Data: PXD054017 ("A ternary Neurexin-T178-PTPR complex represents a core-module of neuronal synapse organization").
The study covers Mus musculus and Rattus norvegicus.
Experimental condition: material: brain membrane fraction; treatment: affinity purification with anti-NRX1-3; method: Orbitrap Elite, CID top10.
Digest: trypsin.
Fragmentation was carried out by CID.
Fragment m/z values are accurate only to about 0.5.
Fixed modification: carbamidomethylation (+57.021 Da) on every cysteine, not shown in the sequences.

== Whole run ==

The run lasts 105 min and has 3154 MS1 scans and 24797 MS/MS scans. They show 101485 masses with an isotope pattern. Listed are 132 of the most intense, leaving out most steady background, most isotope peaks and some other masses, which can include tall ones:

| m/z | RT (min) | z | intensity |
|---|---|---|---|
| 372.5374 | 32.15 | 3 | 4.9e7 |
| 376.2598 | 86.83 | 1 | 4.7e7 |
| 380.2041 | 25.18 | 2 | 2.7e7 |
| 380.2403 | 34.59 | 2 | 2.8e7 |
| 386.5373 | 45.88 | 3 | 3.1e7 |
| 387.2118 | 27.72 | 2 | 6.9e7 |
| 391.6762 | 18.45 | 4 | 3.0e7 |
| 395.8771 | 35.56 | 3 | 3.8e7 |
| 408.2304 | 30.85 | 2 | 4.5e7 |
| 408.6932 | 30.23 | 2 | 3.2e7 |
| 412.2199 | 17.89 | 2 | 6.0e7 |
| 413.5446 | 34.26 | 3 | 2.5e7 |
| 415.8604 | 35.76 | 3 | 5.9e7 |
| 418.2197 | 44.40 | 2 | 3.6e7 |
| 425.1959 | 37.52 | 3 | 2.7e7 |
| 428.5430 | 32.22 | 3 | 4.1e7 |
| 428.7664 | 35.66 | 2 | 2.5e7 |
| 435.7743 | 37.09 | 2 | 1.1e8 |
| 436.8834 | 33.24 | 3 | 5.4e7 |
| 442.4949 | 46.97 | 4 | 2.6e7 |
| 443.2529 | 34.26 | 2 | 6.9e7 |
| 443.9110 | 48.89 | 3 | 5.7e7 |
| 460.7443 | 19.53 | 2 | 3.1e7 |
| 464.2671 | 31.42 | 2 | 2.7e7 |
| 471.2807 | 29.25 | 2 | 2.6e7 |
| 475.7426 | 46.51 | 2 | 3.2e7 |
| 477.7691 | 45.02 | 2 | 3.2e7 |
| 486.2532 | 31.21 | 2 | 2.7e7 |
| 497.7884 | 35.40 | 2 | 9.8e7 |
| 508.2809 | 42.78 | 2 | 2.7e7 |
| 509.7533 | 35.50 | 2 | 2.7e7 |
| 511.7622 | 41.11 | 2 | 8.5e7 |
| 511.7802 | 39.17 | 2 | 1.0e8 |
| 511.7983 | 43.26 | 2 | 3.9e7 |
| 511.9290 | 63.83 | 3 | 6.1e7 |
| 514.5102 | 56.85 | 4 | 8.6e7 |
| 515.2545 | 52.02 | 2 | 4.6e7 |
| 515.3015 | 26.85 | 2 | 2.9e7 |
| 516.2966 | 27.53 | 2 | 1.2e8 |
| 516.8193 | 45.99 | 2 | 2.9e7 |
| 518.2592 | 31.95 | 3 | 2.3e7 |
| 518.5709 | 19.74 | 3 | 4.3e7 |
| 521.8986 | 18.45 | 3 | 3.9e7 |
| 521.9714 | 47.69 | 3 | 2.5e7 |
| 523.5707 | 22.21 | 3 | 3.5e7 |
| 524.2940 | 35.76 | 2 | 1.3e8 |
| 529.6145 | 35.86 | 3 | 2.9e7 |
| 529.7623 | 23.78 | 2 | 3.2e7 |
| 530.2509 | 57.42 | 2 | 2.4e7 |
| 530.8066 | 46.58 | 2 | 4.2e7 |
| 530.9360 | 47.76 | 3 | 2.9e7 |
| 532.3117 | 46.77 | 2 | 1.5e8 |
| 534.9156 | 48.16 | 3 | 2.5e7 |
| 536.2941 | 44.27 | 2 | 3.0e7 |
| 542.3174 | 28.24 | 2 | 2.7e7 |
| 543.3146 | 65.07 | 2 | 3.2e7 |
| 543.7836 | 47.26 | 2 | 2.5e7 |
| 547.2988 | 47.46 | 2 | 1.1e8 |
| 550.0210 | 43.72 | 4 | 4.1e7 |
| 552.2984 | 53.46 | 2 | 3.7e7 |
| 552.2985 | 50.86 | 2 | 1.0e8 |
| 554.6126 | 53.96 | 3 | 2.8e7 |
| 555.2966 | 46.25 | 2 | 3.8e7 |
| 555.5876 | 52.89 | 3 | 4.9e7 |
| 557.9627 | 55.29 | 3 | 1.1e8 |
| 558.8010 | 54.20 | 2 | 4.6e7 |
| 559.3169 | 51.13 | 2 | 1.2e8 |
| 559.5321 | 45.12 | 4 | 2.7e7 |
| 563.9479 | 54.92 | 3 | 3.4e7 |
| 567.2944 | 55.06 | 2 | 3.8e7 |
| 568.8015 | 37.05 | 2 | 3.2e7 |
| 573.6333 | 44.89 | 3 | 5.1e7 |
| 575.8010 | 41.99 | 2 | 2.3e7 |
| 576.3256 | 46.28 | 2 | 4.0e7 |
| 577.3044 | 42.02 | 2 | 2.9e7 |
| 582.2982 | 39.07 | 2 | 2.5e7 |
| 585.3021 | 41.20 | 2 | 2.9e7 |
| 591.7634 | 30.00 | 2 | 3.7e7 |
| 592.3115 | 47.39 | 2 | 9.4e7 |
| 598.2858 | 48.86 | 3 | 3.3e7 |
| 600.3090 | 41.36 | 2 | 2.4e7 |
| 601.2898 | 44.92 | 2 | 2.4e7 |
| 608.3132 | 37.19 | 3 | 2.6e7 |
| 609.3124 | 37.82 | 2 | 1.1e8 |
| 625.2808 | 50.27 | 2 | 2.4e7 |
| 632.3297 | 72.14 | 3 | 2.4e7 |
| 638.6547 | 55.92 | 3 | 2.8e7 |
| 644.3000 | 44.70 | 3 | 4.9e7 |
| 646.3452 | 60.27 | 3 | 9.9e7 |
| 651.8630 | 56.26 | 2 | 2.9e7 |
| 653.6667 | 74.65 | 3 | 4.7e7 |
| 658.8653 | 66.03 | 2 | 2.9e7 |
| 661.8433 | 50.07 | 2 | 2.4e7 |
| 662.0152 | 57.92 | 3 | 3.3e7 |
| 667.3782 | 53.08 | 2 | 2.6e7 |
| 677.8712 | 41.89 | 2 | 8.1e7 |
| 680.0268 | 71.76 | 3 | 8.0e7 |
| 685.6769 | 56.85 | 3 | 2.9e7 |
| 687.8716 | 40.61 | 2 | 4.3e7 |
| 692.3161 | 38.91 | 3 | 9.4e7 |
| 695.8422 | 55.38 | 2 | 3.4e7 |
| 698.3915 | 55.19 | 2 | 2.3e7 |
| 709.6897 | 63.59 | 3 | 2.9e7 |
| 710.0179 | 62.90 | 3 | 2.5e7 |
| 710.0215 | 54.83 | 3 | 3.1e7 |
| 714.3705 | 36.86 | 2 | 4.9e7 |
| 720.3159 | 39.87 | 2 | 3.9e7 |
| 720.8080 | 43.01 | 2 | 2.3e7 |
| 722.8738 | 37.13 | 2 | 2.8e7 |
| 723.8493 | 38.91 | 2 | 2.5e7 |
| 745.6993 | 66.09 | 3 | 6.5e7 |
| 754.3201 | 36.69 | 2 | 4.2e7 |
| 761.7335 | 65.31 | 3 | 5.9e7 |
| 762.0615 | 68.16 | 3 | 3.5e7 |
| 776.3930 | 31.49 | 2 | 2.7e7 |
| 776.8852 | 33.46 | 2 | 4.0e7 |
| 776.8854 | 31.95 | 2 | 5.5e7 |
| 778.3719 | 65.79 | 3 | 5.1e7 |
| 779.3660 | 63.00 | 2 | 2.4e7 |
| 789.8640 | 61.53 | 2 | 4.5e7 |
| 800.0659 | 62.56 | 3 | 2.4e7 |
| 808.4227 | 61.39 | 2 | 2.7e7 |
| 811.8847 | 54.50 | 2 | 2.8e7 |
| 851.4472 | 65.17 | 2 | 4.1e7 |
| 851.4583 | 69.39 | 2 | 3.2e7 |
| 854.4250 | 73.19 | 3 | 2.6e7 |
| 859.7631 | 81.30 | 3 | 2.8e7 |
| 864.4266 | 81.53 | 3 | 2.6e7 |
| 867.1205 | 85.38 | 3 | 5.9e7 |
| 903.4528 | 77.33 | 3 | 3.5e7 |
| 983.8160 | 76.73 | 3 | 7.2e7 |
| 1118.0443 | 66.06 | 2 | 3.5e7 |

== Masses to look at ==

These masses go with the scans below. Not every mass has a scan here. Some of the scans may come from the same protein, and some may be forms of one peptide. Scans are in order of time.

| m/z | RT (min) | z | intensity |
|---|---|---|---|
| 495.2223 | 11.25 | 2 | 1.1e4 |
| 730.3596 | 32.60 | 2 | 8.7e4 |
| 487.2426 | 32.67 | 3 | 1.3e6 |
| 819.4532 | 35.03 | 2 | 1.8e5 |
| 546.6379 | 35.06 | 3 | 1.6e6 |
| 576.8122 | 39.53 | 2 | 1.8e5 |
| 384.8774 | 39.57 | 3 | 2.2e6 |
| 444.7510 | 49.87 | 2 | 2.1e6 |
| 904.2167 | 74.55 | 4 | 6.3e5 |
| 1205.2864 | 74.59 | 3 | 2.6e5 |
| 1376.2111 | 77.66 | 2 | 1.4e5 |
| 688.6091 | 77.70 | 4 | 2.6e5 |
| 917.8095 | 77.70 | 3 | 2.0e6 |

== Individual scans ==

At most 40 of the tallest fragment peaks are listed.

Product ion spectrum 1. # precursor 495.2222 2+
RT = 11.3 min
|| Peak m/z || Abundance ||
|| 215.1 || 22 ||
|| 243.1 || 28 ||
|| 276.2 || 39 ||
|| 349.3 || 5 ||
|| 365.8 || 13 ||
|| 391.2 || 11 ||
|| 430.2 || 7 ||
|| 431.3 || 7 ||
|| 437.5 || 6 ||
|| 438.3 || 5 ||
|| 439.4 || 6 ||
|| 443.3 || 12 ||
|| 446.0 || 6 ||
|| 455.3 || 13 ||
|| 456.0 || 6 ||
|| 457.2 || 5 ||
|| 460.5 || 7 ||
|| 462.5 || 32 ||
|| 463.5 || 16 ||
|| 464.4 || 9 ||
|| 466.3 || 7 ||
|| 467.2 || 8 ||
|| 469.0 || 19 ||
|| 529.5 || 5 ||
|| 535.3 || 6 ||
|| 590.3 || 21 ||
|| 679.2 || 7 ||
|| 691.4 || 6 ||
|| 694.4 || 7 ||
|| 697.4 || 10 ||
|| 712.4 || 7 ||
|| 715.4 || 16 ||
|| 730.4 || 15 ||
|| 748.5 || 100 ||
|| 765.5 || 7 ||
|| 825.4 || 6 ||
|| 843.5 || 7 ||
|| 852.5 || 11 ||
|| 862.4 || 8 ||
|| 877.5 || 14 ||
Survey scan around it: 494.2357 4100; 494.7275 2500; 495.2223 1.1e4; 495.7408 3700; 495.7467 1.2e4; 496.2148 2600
Assigned peaks: 349.3 [y3], 535.3 [y5], 765.5 [y7], 852.5 [y8], 455.3 [b4], 712.4 [b7], 843.5 [b8], 431.3 [y4-NH3], 748.5 [y7-NH3], 694.4 [b7-H2O], 825.4 [b8-H2O]
First choice: HSDDSVAMK (99%)
From: Voltage-gated inwardly rectifying potassium channel KCNH7 (Kcnh7, Q9ER47)

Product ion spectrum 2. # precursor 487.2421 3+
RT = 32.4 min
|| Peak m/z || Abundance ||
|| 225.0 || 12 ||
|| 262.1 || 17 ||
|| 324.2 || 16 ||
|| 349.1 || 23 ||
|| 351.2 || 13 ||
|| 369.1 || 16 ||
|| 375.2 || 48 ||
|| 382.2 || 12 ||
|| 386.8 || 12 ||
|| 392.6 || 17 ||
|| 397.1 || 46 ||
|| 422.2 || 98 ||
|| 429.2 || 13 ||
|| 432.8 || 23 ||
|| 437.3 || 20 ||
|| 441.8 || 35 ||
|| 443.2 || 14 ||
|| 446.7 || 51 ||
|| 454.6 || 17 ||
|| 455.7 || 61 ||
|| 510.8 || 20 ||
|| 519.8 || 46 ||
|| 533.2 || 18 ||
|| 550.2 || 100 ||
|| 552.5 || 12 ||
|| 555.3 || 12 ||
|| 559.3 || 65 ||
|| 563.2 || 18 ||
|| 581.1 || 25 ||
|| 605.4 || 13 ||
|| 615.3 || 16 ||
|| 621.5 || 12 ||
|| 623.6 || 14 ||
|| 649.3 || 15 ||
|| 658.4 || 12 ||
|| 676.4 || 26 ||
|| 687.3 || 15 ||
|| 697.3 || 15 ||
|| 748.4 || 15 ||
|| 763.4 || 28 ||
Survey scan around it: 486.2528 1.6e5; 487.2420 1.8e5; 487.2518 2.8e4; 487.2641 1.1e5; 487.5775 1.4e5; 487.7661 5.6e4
Assigned peaks: 422.2 [y3], 550.2 [y4], 697.3 [y5], 392.6 [y6++], 437.3 [b4], 605.4 [b6], 676.4 [b7], 763.4 [b8], 382.2 [b8++], 455.7 [b9++], 519.8 [b10++], 563.2 [b11++], 533.2 [y4-NH3], 658.4 [b7-H2O], 446.7 [b9-H2O++], 510.8 [b10-H2O++]
First choice: ISHVPAASFQSCR (99%)
From: Reticulon-4 receptor (Rtn4r, Q99PI8)

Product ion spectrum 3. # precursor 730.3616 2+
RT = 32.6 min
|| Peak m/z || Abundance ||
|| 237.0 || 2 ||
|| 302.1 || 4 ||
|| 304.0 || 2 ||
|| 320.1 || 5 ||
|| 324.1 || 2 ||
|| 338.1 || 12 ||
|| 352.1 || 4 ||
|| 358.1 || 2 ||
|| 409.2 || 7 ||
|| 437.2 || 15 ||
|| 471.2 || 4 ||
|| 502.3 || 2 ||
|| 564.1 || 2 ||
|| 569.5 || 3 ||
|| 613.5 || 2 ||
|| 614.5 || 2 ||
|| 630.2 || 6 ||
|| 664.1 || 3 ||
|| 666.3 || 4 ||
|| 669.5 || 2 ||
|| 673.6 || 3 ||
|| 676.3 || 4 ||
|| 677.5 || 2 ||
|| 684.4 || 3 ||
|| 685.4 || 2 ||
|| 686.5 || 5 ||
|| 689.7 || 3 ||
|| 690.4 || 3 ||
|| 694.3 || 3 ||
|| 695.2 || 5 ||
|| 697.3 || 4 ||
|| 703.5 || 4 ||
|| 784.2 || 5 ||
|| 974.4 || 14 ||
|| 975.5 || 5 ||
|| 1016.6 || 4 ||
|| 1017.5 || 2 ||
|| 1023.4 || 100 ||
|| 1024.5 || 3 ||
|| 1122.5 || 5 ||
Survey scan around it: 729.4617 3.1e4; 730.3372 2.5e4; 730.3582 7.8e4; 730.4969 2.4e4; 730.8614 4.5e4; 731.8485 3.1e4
Same neutral mass as scan 2, in a different charge state and at about the same time. Shared peaks include that scan's b4, b7 and y5.
Assigned peaks: 697.3 [y5], 784.2 [y6], 1023.4 [y9], 1122.5 [y10], 630.2 [y11++], 338.1 [b3], 437.2 [b4], 676.3 [b7], 320.1 [b3-H2O], 409.2 [a4], 1024.5 [y9 M+1]
First choice: ISHVPAASFQSCR (99%)
From: Reticulon-4 receptor (Rtn4r, Q99PI8)

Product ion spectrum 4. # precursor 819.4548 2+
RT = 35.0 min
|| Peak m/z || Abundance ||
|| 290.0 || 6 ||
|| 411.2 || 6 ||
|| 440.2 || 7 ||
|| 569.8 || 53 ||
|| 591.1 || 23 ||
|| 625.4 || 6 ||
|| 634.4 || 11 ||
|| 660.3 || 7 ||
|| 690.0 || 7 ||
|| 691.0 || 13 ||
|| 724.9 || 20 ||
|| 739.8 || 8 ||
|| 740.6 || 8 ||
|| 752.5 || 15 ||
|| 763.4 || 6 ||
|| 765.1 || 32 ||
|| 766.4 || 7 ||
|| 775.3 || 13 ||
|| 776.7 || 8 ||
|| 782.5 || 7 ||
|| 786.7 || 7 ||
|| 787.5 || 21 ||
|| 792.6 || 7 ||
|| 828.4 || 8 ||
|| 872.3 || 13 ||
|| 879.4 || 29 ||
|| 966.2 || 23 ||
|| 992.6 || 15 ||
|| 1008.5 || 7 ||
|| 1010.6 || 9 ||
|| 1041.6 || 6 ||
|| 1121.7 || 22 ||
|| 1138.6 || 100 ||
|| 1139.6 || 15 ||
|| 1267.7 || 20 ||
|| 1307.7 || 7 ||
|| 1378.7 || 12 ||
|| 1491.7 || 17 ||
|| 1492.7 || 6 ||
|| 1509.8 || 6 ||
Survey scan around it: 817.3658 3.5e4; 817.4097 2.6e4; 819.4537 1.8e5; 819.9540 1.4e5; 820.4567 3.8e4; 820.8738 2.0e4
Assigned peaks: 660.3 [y7], 828.4 [y9], 1041.6 [y11], 1138.6 [y12], 569.8 [y12++], 1267.7 [y13], 634.4 [y13++], 691.0 [y14++], 740.6 [y15++], 1307.7 [b14], 1378.7 [b15], 690.0 [b15++], 1491.7 [b16], 1121.7 [y12-NH3], 625.4 [y13-H2O++], 792.6 [b8-H2O], 782.5 [a8], 879.4 [a9], 1139.6 [y12 M+1], 1492.7 [b16 M+1]
First choice: ASVLEPGRPASAGNALK (99%)
From: Reticulon-4 receptor (Rtn4r, Q99PI8)

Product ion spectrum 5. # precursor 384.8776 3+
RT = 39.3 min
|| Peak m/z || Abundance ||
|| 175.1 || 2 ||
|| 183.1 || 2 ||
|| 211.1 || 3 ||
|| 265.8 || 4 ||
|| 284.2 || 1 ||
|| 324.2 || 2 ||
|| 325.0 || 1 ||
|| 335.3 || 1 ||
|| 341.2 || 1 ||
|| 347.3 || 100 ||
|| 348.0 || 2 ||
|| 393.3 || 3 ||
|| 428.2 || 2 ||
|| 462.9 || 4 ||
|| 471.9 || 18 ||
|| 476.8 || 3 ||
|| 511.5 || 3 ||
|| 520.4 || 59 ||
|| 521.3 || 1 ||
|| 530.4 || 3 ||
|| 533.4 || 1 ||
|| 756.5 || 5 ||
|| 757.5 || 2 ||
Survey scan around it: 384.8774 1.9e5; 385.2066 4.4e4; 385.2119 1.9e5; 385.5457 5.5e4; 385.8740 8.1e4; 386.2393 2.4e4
Assigned peaks: 393.3 [y3], 530.4 [y4], 265.8 [y4++], 756.5 [y6], 428.2 [y7++], 471.9 [y8++], 520.4 [y9++], 347.3 [y9+++], 211.1 [b2], 462.9 [y8-H2O++], 511.5 [y9-H2O++], 183.1 [a2], 757.5 [y6 M+1]
First choice: IPSVPEHAFR (99%)
From: Reticulon-4 receptor (Rtn4r, Q99PI8)

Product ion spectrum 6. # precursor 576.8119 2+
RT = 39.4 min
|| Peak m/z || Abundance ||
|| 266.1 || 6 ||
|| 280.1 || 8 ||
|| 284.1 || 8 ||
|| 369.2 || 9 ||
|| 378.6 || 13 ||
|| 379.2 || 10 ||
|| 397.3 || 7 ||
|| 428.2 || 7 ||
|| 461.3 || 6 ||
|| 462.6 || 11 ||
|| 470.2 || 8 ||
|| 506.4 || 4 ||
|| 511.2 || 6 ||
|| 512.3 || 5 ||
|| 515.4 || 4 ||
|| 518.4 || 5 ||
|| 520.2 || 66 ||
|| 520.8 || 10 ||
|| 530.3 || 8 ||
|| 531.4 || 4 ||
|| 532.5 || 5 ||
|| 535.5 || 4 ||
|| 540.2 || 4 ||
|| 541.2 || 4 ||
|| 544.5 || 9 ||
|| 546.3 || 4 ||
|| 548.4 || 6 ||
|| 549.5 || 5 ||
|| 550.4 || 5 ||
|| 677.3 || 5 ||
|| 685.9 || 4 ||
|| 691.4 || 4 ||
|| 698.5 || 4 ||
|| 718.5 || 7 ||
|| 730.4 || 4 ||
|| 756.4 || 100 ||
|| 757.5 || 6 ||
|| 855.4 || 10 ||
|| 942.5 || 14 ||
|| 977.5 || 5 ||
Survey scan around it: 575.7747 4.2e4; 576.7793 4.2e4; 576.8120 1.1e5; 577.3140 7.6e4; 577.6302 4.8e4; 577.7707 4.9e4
Same neutral mass as scan 5, at another charge and at about the same time. The peaks in common include scan 5's y4, y6, y7++ and y9++.
Assigned peaks: 530.3 [y4], 756.4 [y6], 378.6 [y6++], 855.4 [y7], 428.2 [y7++], 942.5 [y8], 520.2 [y9++], 397.3 [b4], 280.1 [b3-H2O], 379.2 [b4-H2O], 369.2 [a4], 757.5 [y6 M+1]
First choice: IPSVPEHAFR (99%)
From: Reticulon-4 receptor (Rtn4r, Q99PI8)

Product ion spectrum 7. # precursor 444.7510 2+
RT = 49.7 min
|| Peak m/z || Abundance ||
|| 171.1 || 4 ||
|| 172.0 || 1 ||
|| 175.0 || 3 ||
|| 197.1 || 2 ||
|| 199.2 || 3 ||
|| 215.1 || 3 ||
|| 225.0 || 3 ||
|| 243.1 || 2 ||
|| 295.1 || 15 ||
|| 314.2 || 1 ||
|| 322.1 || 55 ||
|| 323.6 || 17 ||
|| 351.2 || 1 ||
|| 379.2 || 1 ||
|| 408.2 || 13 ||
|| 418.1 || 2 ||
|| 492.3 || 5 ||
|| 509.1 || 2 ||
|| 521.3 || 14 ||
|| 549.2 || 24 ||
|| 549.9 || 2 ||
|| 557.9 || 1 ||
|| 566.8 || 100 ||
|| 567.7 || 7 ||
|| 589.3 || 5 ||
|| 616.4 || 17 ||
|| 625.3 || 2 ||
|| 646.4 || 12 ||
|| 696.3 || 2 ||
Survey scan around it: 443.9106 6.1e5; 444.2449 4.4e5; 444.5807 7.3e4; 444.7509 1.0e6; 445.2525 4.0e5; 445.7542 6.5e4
Assigned peaks: 175.0 [y1], 322.1 [y2], 492.3 [y4], 589.3 [y5], 295.1 [y5++], 646.4 [y6], 323.6 [y6++], 243.1 [b2], 225.0 [b2-H2O], 379.2 [b4-H2O], 549.2 [b6-H2O], 696.3 [b7-H2O], 215.1 [a2]
First choice: ELGPGLFR (99%)
From: Reticulon-4 receptor (Rtn4r, Q99PI8)

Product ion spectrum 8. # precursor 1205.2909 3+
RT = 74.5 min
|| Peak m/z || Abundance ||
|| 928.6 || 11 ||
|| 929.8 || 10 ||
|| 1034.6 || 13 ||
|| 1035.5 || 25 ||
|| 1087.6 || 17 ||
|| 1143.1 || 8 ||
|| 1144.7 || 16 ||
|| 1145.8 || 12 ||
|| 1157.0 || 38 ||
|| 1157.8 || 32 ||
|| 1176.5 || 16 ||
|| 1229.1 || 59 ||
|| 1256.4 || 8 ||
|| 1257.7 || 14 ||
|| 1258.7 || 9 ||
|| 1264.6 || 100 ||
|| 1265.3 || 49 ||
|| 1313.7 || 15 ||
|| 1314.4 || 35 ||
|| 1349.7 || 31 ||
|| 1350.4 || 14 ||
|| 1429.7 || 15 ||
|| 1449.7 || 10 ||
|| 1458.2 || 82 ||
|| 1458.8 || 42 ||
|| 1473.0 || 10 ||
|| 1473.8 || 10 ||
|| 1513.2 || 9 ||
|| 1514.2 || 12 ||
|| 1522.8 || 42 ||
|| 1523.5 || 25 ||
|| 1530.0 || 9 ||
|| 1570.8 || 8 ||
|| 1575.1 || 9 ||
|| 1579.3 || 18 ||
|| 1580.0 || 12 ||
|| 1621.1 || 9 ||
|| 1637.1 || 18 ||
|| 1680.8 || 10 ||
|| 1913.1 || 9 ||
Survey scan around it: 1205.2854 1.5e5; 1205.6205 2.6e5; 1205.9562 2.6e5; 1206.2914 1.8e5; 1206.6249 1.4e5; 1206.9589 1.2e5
Assigned peaks: 928.6 [y8], 1144.7 [y10], 1257.7 [y11], 1034.6 [y18++], 1157.0 [y20++], 1229.1 [y22++], 1264.6 [y23++], 1313.7 [y24++], 1349.7 [y25++], 1429.7 [y26++], 1458.2 [y27++], 1579.3 [y29++], 1087.6 [b11], 1913.1 [b19], 1473.0 [y13 or b28++], 1145.8 [y10 M+1], 1258.7 [y11 M+1]
First choice: LAASDLEGCAVASGPFRPIQTSQLTDEELLSLPK (90%)
From: Reticulon-4 receptor (Rtn4r, Q99PI8)

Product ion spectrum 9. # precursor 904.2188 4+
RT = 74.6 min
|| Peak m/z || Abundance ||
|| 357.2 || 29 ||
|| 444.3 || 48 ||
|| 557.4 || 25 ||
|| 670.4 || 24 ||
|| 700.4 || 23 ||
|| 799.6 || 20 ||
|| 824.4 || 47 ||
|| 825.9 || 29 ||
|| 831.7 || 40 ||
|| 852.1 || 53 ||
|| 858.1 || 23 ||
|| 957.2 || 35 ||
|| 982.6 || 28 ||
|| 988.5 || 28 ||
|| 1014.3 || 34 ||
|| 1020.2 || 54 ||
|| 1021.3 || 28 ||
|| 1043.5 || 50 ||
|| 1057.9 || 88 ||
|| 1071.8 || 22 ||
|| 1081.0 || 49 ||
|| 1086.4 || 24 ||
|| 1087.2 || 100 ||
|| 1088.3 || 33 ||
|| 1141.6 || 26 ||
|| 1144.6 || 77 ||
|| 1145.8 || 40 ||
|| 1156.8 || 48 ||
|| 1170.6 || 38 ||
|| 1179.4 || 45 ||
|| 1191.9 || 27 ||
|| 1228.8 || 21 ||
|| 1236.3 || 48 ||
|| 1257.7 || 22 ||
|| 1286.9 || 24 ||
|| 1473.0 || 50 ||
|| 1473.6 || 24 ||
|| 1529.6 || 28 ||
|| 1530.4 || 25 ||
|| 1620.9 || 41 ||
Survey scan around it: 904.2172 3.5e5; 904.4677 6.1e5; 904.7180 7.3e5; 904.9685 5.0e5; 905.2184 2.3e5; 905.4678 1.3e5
Same neutral mass as scan 8, at another charge and at about the same time. Recurring here: scan 8's y10, y11, y20++ and y22++.
Assigned peaks: 357.2 [y3], 444.3 [y4], 557.4 [y5], 670.4 [y6], 799.6 [y7], 1043.5 [y9], 1144.6 [y10], 1257.7 [y11], 1156.8 [y20++], 1228.8 [y22++], 700.4 [b7], 988.5 [b10], 852.1 [b17++], 957.2 [b19++], 1071.8 [b21++], 1179.4 [b23++], 1529.6 [b29++], 1473.0 [b28++ or y13], 1145.8 [y10 M+1]
First choice: LAASDLEGCAVASGPFRPIQTSQLTDEELLSLPK (99%)
From: Reticulon-4 receptor (Rtn4r, Q99PI8)

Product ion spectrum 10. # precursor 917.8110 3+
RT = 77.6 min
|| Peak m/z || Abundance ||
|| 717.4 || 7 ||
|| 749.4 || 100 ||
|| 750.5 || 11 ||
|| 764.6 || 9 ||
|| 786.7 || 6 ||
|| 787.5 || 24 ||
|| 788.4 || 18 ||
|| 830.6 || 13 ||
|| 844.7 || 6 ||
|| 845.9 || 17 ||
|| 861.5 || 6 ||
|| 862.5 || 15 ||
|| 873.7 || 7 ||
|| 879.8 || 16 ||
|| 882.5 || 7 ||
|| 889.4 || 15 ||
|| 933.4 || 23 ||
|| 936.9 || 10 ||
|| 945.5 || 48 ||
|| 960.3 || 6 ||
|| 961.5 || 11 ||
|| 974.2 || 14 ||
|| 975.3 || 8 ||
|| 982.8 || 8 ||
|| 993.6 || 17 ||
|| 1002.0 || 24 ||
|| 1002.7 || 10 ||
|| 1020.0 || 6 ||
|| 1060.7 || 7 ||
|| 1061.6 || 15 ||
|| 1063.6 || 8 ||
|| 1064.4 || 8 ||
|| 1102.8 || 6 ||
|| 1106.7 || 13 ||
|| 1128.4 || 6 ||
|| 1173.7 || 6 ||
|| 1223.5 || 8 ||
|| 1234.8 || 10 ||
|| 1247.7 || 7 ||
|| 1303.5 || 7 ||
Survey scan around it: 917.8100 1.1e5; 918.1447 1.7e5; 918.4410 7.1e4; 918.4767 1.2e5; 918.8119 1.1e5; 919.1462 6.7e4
Assigned peaks: 749.4 [y6], 862.5 [y7], 933.4 [y8], 1061.6 [y9], 879.8 [y15++], 961.5 [y16++], 717.4 [b7], 830.6 [b8], 993.6 [b9], 1106.7 [b10], 1234.8 [b11], 845.9 [b15++], 945.5 [b17++], 1002.0 [b18++], 750.5 [y6 M+1]
First choice: GLAALQYLYLQDNNLQALPDNTFR (90%)
From: Reticulon-4 receptor (Rtn4r, Q99PI8)

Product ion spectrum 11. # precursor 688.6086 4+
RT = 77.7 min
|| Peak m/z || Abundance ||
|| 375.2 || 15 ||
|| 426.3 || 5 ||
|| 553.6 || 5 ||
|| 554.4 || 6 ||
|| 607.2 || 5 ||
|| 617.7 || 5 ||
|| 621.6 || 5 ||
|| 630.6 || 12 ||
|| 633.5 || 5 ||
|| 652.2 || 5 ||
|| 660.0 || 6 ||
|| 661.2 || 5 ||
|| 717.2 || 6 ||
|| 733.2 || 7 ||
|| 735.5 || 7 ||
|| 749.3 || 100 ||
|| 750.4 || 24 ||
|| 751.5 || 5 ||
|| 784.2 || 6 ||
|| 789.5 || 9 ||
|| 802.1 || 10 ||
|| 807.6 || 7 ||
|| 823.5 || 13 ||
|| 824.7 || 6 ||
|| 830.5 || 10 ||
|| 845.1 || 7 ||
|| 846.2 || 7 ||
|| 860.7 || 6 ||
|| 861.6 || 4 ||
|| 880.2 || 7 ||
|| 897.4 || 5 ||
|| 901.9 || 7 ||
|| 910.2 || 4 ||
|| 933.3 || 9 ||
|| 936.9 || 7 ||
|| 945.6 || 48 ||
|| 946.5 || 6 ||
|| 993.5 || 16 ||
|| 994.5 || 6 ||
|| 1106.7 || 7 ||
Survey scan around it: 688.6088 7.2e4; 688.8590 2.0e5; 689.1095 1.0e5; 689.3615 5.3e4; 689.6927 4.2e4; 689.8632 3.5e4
Same neutral mass as scan 10, in a different charge state and at about the same time. Recurring here: scan 10's b7, b8, b9, b10, b17++, y6, y8 and y15++.
Assigned peaks: 652.2 [y5], 749.3 [y6], 375.2 [y6++], 933.3 [y8], 823.5 [y14++], 880.2 [y15++], 426.3 [b5], 554.4 [b6], 717.2 [b7], 830.5 [b8], 993.5 [b9], 1106.7 [b10], 789.5 [b14++], 910.2 [b16++], 945.6 [b17++], 750.4 [y6 M+1], 994.5 [b9 M+1]
First choice: GLAALQYLYLQDNNLQALPDNTFR (90%)
From: Reticulon-4 receptor (Rtn4r, Q99PI8)

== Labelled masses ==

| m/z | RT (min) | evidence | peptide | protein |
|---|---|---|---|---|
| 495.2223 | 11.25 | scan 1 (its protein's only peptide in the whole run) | HSDDSVAMK | Kcnh7 (rests on one peptide) |
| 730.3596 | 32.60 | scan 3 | ISHVPAASFQSCR | Rtn4r |
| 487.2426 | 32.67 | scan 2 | ISHVPAASFQSCR | Rtn4r |
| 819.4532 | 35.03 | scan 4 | ASVLEPGRPASAGNALK | Rtn4r |
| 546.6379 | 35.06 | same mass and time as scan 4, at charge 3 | ASVLEPGRPASAGNALK | Rtn4r |
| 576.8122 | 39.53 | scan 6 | IPSVPEHAFR | Rtn4r |
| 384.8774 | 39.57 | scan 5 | IPSVPEHAFR | Rtn4r |
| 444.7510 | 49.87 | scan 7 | ELGPGLFR | Rtn4r |
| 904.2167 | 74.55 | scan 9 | LAASDLEGCAVASGPFRPIQTSQLTDEELLSLPK | Rtn4r |
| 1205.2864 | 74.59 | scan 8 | LAASDLEGCAVASGPFRPIQTSQLTDEELLSLPK | Rtn4r |
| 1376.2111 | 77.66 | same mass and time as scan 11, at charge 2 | GLAALQYLYLQDNNLQALPDNTFR | Rtn4r |
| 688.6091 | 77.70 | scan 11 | GLAALQYLYLQDNNLQALPDNTFR | Rtn4r |
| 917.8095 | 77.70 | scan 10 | GLAALQYLYLQDNNLQALPDNTFR | Rtn4r |

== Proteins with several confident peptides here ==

- Scans 2, 3, 4, 5, 6, 7, 8, 9, 10 and 11: 6 peptides of Reticulon-4 receptor (Rtn4r, Q99PI8). These scans cover residues 69-81, 144-175, 190-199, 301-334 and 344-360 of its 473 residues.